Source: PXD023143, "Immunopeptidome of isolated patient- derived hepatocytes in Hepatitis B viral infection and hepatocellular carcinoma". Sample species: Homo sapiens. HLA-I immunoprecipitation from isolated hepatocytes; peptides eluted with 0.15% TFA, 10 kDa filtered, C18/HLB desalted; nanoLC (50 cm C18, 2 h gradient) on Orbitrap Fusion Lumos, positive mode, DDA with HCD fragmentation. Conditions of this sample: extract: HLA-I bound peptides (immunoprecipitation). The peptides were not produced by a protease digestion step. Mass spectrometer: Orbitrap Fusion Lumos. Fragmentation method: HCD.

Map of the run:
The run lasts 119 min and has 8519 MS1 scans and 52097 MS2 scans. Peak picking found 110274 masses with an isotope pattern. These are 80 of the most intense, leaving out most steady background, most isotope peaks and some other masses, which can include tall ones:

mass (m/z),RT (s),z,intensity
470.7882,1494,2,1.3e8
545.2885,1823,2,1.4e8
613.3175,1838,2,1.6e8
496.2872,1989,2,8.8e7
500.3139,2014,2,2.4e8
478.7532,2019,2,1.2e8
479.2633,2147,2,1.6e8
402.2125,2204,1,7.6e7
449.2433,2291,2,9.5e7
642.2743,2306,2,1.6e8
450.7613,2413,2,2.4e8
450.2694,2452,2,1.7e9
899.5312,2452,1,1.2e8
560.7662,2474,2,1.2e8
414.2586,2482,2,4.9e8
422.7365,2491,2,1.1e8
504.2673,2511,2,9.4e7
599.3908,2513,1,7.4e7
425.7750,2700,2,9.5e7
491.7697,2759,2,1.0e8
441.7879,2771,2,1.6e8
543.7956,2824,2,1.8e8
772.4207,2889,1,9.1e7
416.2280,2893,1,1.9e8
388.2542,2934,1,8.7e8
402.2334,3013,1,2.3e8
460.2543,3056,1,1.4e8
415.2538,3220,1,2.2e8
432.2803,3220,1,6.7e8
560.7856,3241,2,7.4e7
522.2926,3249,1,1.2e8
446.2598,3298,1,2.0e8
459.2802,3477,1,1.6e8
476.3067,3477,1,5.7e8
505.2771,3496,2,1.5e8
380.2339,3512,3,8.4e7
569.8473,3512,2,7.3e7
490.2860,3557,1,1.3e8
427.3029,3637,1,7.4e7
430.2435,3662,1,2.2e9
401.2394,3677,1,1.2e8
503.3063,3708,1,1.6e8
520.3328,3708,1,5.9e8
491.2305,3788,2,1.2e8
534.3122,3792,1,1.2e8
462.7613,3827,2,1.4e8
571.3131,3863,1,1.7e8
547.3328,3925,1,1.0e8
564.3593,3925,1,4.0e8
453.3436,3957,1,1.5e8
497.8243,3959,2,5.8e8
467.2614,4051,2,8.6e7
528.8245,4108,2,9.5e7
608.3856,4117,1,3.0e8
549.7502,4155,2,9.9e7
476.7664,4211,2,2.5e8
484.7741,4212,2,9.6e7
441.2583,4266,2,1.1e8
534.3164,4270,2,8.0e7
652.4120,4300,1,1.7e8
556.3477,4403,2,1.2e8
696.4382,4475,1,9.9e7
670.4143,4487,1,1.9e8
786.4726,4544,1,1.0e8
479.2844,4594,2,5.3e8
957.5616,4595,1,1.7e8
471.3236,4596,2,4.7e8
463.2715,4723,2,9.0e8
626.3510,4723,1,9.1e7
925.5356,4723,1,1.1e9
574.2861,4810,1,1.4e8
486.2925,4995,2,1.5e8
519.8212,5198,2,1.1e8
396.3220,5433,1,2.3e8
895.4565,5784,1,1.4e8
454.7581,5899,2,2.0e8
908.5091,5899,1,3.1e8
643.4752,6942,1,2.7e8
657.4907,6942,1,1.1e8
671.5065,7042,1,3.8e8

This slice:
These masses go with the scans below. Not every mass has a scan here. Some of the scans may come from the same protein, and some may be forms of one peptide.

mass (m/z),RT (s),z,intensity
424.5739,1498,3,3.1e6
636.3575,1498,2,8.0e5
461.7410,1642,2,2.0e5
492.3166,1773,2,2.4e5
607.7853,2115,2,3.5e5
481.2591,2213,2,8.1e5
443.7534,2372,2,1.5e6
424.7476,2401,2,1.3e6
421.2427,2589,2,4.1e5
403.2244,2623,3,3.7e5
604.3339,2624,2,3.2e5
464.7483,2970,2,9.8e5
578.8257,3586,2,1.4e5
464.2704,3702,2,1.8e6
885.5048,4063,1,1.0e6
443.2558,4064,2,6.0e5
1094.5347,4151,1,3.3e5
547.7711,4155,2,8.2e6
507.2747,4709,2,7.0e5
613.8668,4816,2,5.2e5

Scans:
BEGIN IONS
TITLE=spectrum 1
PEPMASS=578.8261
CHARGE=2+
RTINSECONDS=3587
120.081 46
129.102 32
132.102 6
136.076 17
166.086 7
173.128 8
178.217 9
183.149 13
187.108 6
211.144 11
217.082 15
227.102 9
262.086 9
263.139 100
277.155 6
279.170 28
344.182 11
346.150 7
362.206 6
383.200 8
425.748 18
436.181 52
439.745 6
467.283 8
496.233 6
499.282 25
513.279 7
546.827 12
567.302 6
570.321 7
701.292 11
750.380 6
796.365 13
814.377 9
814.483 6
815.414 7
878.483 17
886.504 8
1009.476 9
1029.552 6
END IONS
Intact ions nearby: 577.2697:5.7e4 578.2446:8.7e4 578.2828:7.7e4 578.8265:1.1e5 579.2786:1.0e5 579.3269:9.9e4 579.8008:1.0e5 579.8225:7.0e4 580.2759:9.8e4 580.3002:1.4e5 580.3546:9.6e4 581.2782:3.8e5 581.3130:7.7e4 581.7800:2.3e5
Explained peaks: 132.102 -> y1 +L; 279.170 -> y2 +F; 567.302 -> b4; 383.200 -> b6++ +TP; 878.483 -> b7 +I; 439.745 -> b7++; 513.279 -> b8++ +F; 814.483 -> b7-CH4SO; 546.827 -> precursor-CH4SO++; 120.081 -> immonium F; 136.076 -> immonium Y
Peptide candidates:
- KM[Oxidation]YKTPIFL 99%
Protein: Intersectin-2 (ITSN2, Q9NZM3) (or a close relative)

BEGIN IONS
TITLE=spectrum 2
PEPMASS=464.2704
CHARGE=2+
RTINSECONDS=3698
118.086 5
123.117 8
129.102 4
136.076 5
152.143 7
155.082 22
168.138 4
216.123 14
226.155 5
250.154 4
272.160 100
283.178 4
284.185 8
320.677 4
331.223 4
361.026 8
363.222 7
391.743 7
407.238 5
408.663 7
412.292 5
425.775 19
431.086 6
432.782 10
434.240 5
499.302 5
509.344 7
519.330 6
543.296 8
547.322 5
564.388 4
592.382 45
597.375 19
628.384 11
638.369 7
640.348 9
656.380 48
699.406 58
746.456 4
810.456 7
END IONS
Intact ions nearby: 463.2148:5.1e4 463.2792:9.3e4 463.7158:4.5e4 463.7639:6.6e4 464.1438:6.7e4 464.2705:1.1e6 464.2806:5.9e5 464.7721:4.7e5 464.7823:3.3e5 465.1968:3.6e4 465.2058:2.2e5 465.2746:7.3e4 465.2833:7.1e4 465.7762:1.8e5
Explained peaks: 118.086 -> y1 +V; 272.160 -> y3 +PG; 543.296 -> b5; 656.380 -> b6 +I; 810.456 -> b8 +PG; 592.382 -> b6-CH4SO; 638.369 -> b6-H2O; 746.456 -> b8-CH4SO; 628.384 -> a6; 412.292 -> KIGI internal; 509.344 -> PKIGI internal
Peptide candidates:
- M[Oxidation]PKIGIPGV 90%
Protein: Neuroblast differentiation-associated protein AHNAK (AHNAK, Q09666)

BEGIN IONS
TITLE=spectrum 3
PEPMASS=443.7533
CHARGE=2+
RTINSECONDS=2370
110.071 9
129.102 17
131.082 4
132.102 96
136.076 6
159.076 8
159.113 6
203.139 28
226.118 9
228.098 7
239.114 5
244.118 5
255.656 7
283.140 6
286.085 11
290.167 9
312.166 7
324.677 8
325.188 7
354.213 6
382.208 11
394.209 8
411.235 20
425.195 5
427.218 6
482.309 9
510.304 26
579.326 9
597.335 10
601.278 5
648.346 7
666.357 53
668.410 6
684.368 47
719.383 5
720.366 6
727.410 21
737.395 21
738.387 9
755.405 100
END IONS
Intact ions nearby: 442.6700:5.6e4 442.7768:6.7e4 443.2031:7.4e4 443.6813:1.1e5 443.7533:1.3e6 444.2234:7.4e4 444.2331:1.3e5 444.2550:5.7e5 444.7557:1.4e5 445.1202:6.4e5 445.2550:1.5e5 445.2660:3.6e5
Explained peaks: 132.102 -> y1 +L; 203.139 -> y2 +A; 411.235 -> b4; 510.304 -> b5 +V; 255.656 -> b5++; 597.335 -> b6 +S; 684.368 -> b7 +S; 755.405 -> b8 +A; 394.209 -> b4-NH3; 579.326 -> b6-H2O; 666.357 -> b7-H2O; 737.395 -> b8-H2O; 482.309 -> a5; 727.410 -> a8; 131.082 -> SA-CO internal; 159.076 -> SA internal; 226.118 -> PQ internal; 283.140 -> GPQ internal; 325.188 -> PQV internal; 382.208 -> GPQV internal
Peptide candidates:
- KGPQVSSAL 99%
Protein: Neuroblast differentiation-associated protein AHNAK (AHNAK, Q09666)

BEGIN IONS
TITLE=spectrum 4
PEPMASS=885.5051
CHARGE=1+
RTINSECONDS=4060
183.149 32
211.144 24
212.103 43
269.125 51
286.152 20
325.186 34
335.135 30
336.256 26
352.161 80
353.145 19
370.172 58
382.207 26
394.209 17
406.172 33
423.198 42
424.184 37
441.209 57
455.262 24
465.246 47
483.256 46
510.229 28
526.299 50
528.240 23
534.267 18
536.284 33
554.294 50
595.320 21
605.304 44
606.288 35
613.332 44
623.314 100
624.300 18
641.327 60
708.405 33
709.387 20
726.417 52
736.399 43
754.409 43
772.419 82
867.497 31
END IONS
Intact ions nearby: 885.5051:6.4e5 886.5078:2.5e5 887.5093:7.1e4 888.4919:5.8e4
Explained peaks: 772.419 -> y8; 211.144 -> b2 +LP; 325.186 -> b3 +N; 382.207 -> b4 +G; 483.256 -> b5 +T; 554.294 -> b6 +A; 641.327 -> b7 +S; 754.409 -> b8 +L; 465.246 -> b5-H2O; 536.284 -> b6-H2O; 623.314 -> b7-H2O; 624.300 -> b7-NH3; 736.399 -> b8-H2O; 183.149 -> a2; 455.262 -> a5; 526.299 -> a6; 613.332 -> a7; 726.417 -> a8; 867.497 -> precursor-H2O; 212.103 -> PN internal; 269.125 -> PNG internal; 370.172 -> PNGT internal; 441.209 -> PNGTA internal; 528.240 -> PNGTAS internal
Peptide candidates:
- LPNGTASLI 99%
Protein: Intersectin-2 (ITSN2, Q9NZM3)

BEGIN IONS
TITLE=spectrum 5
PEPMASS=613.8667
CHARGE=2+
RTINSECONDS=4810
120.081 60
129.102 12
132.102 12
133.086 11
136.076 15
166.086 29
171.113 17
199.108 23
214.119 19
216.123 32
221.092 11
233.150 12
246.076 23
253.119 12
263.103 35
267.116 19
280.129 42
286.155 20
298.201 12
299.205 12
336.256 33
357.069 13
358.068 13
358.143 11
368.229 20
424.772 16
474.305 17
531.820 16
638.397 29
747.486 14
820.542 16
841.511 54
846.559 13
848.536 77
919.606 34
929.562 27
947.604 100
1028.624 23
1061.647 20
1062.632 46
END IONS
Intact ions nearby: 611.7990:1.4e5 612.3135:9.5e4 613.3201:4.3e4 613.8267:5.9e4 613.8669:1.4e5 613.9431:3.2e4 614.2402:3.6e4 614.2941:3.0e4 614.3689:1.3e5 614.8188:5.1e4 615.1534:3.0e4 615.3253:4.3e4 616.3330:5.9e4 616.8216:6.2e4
Explained peaks: 166.086 -> y1 +F; 280.129 -> y2 +N; 929.562 -> y8; 1028.624 -> y9 +V; 199.108 -> b2 +TP; 638.397 -> b6; 368.229 -> b7++ +P; 848.536 -> b8 +I; 424.772 -> b8++; 947.604 -> b9 +V; 474.305 -> b9++; 1061.647 -> b10 +N; 263.103 -> y2-NH3; 171.113 -> a2; 820.542 -> a8; 919.606 -> a9; 214.119 -> VN internal; 120.081 -> immonium F
Peptide candidates:
- TPVARLPIVNF 99%
Protein: Extracellular matrix protein 2 (ECM2, O94769)

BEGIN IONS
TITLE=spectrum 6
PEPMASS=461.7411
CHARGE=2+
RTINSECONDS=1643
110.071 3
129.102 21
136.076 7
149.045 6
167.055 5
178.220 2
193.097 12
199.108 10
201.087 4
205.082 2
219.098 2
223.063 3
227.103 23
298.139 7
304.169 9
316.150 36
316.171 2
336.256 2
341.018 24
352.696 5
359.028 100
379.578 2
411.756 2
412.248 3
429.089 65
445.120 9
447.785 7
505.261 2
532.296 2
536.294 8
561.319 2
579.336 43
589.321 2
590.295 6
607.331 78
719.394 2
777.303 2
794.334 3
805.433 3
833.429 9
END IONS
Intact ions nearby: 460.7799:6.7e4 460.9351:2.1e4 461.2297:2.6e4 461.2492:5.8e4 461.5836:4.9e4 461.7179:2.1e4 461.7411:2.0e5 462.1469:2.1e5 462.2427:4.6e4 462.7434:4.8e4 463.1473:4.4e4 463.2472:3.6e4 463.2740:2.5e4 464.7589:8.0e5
Explained peaks: 219.098 -> y2 +EA; 316.150 -> y3 +P; 536.294 -> b6; 607.331 -> b7 +A; 304.169 -> b7++; 352.696 -> b8++ +P; 833.429 -> b9 +E; 201.087 -> y2-H2O; 298.139 -> y3-H2O; 589.321 -> b7-H2O; 579.336 -> a7; 805.433 -> a9
Peptide candidates:
- RPAGPGAPEA 90%
Protein: Eukaryotic translation initiation factor 3 subunit B (EIF3B, P55884)

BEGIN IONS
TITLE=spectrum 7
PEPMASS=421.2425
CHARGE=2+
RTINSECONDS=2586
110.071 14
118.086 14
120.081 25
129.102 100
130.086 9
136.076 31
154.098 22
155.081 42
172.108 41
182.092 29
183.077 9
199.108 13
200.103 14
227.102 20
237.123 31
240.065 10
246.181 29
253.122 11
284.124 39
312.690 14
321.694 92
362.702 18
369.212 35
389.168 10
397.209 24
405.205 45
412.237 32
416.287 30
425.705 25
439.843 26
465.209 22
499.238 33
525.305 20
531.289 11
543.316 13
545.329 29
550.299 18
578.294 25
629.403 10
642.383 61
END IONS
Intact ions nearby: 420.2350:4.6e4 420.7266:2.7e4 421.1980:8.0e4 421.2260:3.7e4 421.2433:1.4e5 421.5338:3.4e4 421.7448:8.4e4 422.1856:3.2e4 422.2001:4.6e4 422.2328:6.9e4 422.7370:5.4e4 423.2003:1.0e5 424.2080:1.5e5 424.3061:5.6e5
Explained peaks: 118.086 -> y1 +V; 246.181 -> y2 +K; 416.287 -> y4 +GL; 545.329 -> y5 +E; 642.383 -> y6 +P; 321.694 -> y6++; 200.103 -> b2 +QA; 362.702 -> b7++; 312.690 -> y6-H2O++; 182.092 -> b2-H2O; 183.077 -> b2-NH3; 465.209 -> b5-H2O; 578.294 -> b6-H2O; 172.108 -> a2; 412.237 -> precursor-H2O++; 199.108 -> PE-CO internal; 227.102 -> PE internal; 284.124 -> PEG internal; 397.209 -> PEGL internal; 525.305 -> PEGLK internal
Peptide candidates:
- QAPEGLKV 99%
Protein: Zinc finger protein 609 (ZNF609, O15014)

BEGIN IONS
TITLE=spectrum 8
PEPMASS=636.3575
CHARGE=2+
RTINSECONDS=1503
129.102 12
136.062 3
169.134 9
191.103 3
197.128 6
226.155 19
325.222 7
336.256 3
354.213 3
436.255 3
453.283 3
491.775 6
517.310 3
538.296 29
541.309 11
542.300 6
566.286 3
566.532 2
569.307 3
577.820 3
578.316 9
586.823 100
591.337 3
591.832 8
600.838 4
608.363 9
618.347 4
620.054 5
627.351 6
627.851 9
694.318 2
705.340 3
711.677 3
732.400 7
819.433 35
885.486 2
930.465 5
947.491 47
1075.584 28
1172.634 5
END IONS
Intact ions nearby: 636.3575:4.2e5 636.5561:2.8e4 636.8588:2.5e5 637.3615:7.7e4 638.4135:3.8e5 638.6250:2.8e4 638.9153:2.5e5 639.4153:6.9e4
Explained peaks: 191.103 -> y2 +TA; 517.310 -> y5 +RGL; 732.400 -> y7 +SQ; 819.433 -> y8 +S; 947.491 -> y9 +Q; 1075.584 -> y10 +K; 538.296 -> y10++; 1172.634 -> y11 +P; 586.823 -> y11++; 197.128 -> b2 +VP; 325.222 -> b3 +K; 453.283 -> b4 +Q; 627.351 -> b6 +SS; 541.309 -> b10++; 591.832 -> b11++ +T; 930.465 -> y9-NH3; 577.820 -> y11-H2O++; 436.255 -> b4-NH3; 169.134 -> a2; 226.155 -> PK internal; 354.213 -> PKQ internal
Peptide candidates:
- VPKQSSQRGLTA 99%
Protein: Actin-related protein 2/3 complex subunit 1B (ARPC1B, O15143)

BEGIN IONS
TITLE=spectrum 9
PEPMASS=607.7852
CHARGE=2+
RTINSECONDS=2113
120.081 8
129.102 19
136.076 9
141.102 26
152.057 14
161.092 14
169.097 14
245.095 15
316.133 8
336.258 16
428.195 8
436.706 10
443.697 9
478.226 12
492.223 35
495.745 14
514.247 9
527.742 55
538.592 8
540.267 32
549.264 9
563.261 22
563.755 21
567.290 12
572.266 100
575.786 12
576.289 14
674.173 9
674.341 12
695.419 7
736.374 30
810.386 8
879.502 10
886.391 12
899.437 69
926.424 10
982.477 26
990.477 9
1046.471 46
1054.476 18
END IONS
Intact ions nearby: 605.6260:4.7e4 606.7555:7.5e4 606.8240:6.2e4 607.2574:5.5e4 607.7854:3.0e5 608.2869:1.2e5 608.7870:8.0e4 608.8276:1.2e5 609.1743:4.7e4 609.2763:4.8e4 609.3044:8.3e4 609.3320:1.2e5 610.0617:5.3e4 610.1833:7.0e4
Explained peaks: 161.092 -> y2 +AA; 736.374 -> y7; 899.437 -> y8 +Y; 1046.471 -> y9 +M[Oxidation]; 572.266 -> y10++ +P; 169.097 -> b2 +AP; 316.133 -> b3 +M[Oxidation]; 428.195 -> b7++; 926.424 -> b8 +A; 1054.476 -> b9 +Q; 527.742 -> b9++; 563.261 -> b10++ +A; 982.477 -> y9-CH4SO; 540.267 -> y10-CH4SO++; 563.755 -> y10-NH3++; 990.477 -> b9-CH4SO; 141.102 -> a2; 575.786 -> precursor-CH4SO++; 245.095 -> PM[Oxidation] internal; 136.076 -> immonium Y; 576.289 -> precursor-CH4SO++ M+1
Peptide candidates:
- APM[Oxidation]YYRGAQAA 99%
Protein: Ras-related protein Rab-5A (RAB5A, P20339) (or a close relative)

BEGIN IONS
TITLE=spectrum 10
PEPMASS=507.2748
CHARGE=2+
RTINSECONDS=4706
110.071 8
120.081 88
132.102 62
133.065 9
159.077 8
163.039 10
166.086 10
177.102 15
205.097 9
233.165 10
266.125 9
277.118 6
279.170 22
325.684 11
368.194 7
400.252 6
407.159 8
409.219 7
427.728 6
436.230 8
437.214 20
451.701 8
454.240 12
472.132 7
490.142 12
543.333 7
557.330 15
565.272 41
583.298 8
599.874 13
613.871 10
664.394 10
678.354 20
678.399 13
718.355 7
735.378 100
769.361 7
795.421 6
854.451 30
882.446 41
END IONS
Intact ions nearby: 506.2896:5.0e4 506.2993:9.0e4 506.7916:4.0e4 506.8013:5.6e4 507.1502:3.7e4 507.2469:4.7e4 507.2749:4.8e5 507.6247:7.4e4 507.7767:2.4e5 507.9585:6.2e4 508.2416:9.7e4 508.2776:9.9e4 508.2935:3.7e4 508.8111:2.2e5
Explained peaks: 132.102 -> y1 +L; 279.170 -> y2 +F; 565.272 -> b5; 678.354 -> b6 +I; 735.378 -> b7 +G; 368.194 -> b7++; 882.446 -> b8 +F; 718.355 -> b7-NH3; 854.451 -> a8; 159.077 -> SA internal; 177.102 -> GF-CO internal; 205.097 -> GF internal; 120.081 -> immonium F
Peptide candidates:
- RYSSAIGFL 40%
- DAIHQLGFI 35%
- something else 25%

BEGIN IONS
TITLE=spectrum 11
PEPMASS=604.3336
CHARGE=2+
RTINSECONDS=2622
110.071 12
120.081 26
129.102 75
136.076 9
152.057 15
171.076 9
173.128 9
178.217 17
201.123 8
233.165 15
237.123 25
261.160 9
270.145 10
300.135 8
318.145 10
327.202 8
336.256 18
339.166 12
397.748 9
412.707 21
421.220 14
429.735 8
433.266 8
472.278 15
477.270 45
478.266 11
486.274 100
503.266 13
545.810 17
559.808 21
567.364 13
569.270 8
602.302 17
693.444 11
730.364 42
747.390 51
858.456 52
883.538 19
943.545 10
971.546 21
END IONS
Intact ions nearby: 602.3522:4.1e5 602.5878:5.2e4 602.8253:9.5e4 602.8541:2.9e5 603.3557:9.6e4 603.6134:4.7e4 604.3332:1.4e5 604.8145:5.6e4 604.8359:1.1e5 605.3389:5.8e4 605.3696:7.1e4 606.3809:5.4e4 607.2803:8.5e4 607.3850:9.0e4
Explained peaks: 237.123 -> y2 +FA; 602.302 -> b5; 730.364 -> b6 +Q; 858.456 -> b7 +K; 429.735 -> b7++; 971.546 -> b8 +L; 486.274 -> b8++; 559.808 -> b9++ +F; 421.220 -> b7-NH3++; 477.270 -> b8-H2O++; 943.545 -> a8; 233.165 -> LF-CO internal; 261.160 -> LF internal; 120.081 -> immonium F; 136.076 -> immonium Y
Peptide candidates:
- RPYANQKLFA 99%
Protein: Brefeldin A-inhibited guanine nucleotide-exchange protein 2 (ARFGEF2, Q9Y6D5)

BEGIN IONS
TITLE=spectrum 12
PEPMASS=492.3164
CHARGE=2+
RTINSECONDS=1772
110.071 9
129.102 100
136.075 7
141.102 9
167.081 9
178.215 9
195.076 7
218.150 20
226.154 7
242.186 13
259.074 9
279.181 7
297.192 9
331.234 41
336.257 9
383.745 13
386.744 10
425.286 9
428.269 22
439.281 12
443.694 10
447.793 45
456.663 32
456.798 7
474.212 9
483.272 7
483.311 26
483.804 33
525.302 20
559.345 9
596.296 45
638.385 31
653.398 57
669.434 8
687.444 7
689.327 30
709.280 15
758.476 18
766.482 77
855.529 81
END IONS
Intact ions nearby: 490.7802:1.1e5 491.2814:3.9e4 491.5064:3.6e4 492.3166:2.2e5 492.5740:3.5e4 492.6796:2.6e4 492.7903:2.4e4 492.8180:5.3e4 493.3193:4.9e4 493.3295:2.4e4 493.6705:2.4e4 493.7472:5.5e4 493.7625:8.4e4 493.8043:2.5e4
Explained peaks: 218.150 -> y2 +KA; 331.234 -> y3 +L; 559.345 -> y5 +ID; 687.444 -> y6 +K; 758.476 -> y7 +A; 855.529 -> y8 +P; 428.269 -> y8++; 226.154 -> b2 +KP; 297.192 -> b3 +A; 425.286 -> b4 +K; 653.398 -> b6 +ID; 766.482 -> b7 +L; 383.745 -> b7++; 447.793 -> b8++ +K; 669.434 -> y6-H2O; 279.181 -> b3-H2O; 439.281 -> b8-NH3++; 483.311 -> precursor-H2O++; 483.804 -> precursor-NH3++; 242.186 -> KI internal; 525.302 -> PAKID internal; 638.385 -> PAKIDL internal
Peptide candidates:
- KPAKIDLKA 50%
- KPAKLDLKA 50%
Protein: cAMP-responsive element-binding protein-like 2 (CREBL2, O60519) (or a close relative)

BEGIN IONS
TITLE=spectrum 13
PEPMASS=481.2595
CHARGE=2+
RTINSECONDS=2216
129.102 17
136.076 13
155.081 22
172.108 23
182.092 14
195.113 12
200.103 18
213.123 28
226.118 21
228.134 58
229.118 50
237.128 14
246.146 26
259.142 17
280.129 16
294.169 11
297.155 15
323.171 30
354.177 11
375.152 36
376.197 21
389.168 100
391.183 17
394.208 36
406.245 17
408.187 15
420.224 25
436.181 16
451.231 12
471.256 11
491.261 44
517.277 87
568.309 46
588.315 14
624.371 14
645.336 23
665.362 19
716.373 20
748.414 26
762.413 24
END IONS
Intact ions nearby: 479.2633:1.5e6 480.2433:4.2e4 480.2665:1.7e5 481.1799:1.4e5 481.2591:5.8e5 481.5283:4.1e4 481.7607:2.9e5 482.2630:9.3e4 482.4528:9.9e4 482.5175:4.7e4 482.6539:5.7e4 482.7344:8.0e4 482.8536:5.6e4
Explained peaks: 246.146 -> y2 +QV; 471.256 -> y4 +PQ; 568.309 -> y5 +P; 665.362 -> y6 +P; 762.413 -> y7 +P; 200.103 -> b2 +QA; 297.155 -> b3 +P; 394.208 -> b4 +P; 491.261 -> b5 +P; 588.315 -> b6 +P; 716.373 -> b7 +Q; 228.134 -> y2-H2O; 229.118 -> y2-NH3; 182.092 -> b2-H2O; 280.129 -> b3-NH3; 376.197 -> b4-H2O; 172.108 -> a2; 323.171 -> PPQ internal; 354.177 -> PQQ internal; 420.224 -> PPPQ internal; 451.231 -> PPQQ internal; 517.277 -> PPPPQ internal; 645.336 -> PPPPQQ internal
Peptide candidates:
- QAPPPPQQV 99%
Protein: Forkhead box protein J3 (FOXJ3, Q9UPW0)

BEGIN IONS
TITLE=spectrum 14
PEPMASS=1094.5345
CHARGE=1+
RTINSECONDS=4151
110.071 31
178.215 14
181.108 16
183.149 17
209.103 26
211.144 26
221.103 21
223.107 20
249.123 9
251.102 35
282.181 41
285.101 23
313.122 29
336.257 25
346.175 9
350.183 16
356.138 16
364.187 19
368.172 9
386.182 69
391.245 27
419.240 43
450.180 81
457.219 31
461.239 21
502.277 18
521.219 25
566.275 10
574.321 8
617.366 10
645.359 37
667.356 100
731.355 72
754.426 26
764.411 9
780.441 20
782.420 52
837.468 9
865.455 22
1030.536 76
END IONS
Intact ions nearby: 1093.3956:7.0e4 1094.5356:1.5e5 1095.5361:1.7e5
Explained peaks: 313.122 -> y2 +M[Oxidation]F; 450.180 -> y3 +H; 521.219 -> y4 +A; 731.355 -> y6 +PL; 251.102 -> b2 +SY; 364.187 -> b3 +L; 461.239 -> b4 +P; 574.321 -> b5 +L; 645.359 -> b6 +A; 782.420 -> b7 +H; 249.123 -> y2-CH4SO; 386.182 -> y3-CH4SO; 457.219 -> y4-CH4SO; 667.356 -> y6-CH4SO; 780.441 -> y7-CH4SO; 764.411 -> b7-H2O; 865.455 -> b8-CH4SO; 223.107 -> a2; 617.366 -> a6; 754.426 -> a7; 1030.536 -> precursor-CH4SO; 282.181 -> PLA internal; 356.138 -> AHM[Oxidation] internal; 419.240 -> PLAH internal; 566.275 -> PLAHM[Oxidation] internal; 110.071 -> immonium H
Peptide candidates:
- SYLPLAHM[Oxidation]F 99%
Protein: Long-chain-fatty-acid--CoA ligase 5 (ACSL5, Q9ULC5)

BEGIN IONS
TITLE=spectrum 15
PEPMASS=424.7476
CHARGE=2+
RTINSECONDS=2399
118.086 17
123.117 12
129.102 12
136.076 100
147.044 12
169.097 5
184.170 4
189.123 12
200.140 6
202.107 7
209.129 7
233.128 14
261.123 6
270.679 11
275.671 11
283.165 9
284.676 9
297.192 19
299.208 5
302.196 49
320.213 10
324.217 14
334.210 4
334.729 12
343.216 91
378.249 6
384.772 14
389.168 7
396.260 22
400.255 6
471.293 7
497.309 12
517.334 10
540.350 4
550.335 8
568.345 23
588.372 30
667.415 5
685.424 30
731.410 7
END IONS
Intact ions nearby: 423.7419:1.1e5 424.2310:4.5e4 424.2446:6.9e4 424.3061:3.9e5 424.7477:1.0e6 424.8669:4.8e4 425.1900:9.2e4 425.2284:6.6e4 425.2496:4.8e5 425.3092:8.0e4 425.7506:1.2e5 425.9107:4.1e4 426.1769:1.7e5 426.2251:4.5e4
Explained peaks: 118.086 -> y1 +V; 189.123 -> y2 +A; 517.334 -> y5 +KVT; 588.372 -> y6 +A; 685.424 -> y7 +P; 343.216 -> y7++; 261.123 -> b2 +YP; 731.410 -> b7; 667.415 -> y7-H2O; 334.210 -> y7-H2O++; 233.128 -> a2; 169.097 -> PA internal; 200.140 -> AK internal; 297.192 -> PAK internal; 299.208 -> AKV internal; 396.260 -> PAKV internal; 400.255 -> AKVT internal; 497.309 -> PAKVT internal; 568.345 -> PAKVTA internal; 136.076 -> immonium Y
Peptide candidates:
- YPAKVTAV 99%
Protein: PHD finger protein 20 (PHF20, Q9BVI0)

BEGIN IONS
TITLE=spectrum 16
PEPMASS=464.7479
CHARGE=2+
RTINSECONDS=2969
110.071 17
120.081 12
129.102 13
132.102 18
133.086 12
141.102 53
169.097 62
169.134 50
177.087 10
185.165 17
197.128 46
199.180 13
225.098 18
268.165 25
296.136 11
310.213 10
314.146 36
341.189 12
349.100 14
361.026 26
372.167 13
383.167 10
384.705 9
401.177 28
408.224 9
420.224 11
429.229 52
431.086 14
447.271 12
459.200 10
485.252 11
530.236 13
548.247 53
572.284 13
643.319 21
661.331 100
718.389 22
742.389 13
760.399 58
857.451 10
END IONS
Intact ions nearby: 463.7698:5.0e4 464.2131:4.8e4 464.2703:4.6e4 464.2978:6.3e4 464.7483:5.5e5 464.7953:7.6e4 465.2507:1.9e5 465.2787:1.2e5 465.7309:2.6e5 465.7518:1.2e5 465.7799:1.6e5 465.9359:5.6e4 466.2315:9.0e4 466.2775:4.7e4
Explained peaks: 177.087 -> y2 +SA; 314.146 -> y3 +H; 401.177 -> y4 +S; 548.247 -> y5 +F; 661.331 -> y6 +I; 760.399 -> y7 +V; 857.451 -> y8 +P; 429.229 -> y8++; 169.097 -> b2 +AP; 268.165 -> b3 +V; 420.224 -> b8++; 296.136 -> y3-H2O; 383.167 -> y4-H2O; 530.236 -> y5-H2O; 643.319 -> y6-H2O; 742.389 -> y7-H2O; 141.102 -> a2; 169.134 -> PV-CO internal; 197.128 -> PV internal; 225.098 -> SH internal; 310.213 -> PVI internal; 372.167 -> FSH internal; 459.200 -> FSHS internal; 485.252 -> IFSH internal; 110.071 -> immonium H; 120.081 -> immonium F
Peptide candidates:
- APVIFSHSA 99%
Protein: Dipeptidase 3 (DPEP3, Q9H4B8) (or a close relative)

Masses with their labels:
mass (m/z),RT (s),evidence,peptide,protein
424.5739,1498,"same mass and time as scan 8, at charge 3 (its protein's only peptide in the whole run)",VPKQSSQRGLTA,ARPC1B (rests on one peptide)
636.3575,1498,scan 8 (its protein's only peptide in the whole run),VPKQSSQRGLTA,ARPC1B (rests on one peptide)
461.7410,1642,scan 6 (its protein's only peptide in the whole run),RPAGPGAPEA,EIF3B (rests on one peptide)
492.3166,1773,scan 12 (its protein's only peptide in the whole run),KPAKIDLKA (I or L uncertain),CREBL2 (or a close relative) (rests on one peptide)
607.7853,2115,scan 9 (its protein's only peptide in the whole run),APM[Oxidation]YYRGAQAA,RAB5A (or a close relative) (rests on one peptide)
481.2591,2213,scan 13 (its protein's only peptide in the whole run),QAPPPPQQV,FOXJ3 (rests on one peptide)
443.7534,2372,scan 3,KGPQVSSAL,AHNAK
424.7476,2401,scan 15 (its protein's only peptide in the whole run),YPAKVTAV,PHF20 (rests on one peptide)
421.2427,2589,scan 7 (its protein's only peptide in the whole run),QAPEGLKV,ZNF609 (rests on one peptide)
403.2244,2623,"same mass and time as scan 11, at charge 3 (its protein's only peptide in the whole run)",RPYANQKLFA,ARFGEF2 (rests on one peptide)
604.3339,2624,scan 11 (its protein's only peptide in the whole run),RPYANQKLFA,ARFGEF2 (rests on one peptide)
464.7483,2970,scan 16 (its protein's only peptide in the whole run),APVIFSHSA,DPEP3 (or a close relative) (rests on one peptide)
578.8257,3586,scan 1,KM[Oxidation]YKTPIFL,ITSN2 (or a close relative)
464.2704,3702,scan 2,M[Oxidation]PKIGIPGV,AHNAK
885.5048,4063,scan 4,LPNGTASLI,ITSN2
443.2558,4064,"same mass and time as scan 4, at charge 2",LPNGTASLI,ITSN2
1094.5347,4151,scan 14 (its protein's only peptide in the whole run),SYLPLAHM[Oxidation]F,ACSL5 (rests on one peptide)
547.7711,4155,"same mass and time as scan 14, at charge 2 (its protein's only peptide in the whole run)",SYLPLAHM[Oxidation]F,ACSL5 (rests on one peptide)
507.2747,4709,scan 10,RYSSAIGFL (only a guess),-
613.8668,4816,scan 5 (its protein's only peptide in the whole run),TPVARLPIVNF,ECM2 (rests on one peptide)

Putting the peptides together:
- Scans 1 and 4: 2 peptides of Intersectin-2 (ITSN2, Q9NZM3). These scans cover residues 167-175 and 1487-1495 of its 1697 residues. 1 of the peptides could also come from a close relative.
- Scans 2 and 3: 2 peptides of Neuroblast differentiation-associated protein AHNAK (AHNAK, Q09666). These scans cover residues 5238-5246 and 5598-5606 of its 5890 residues.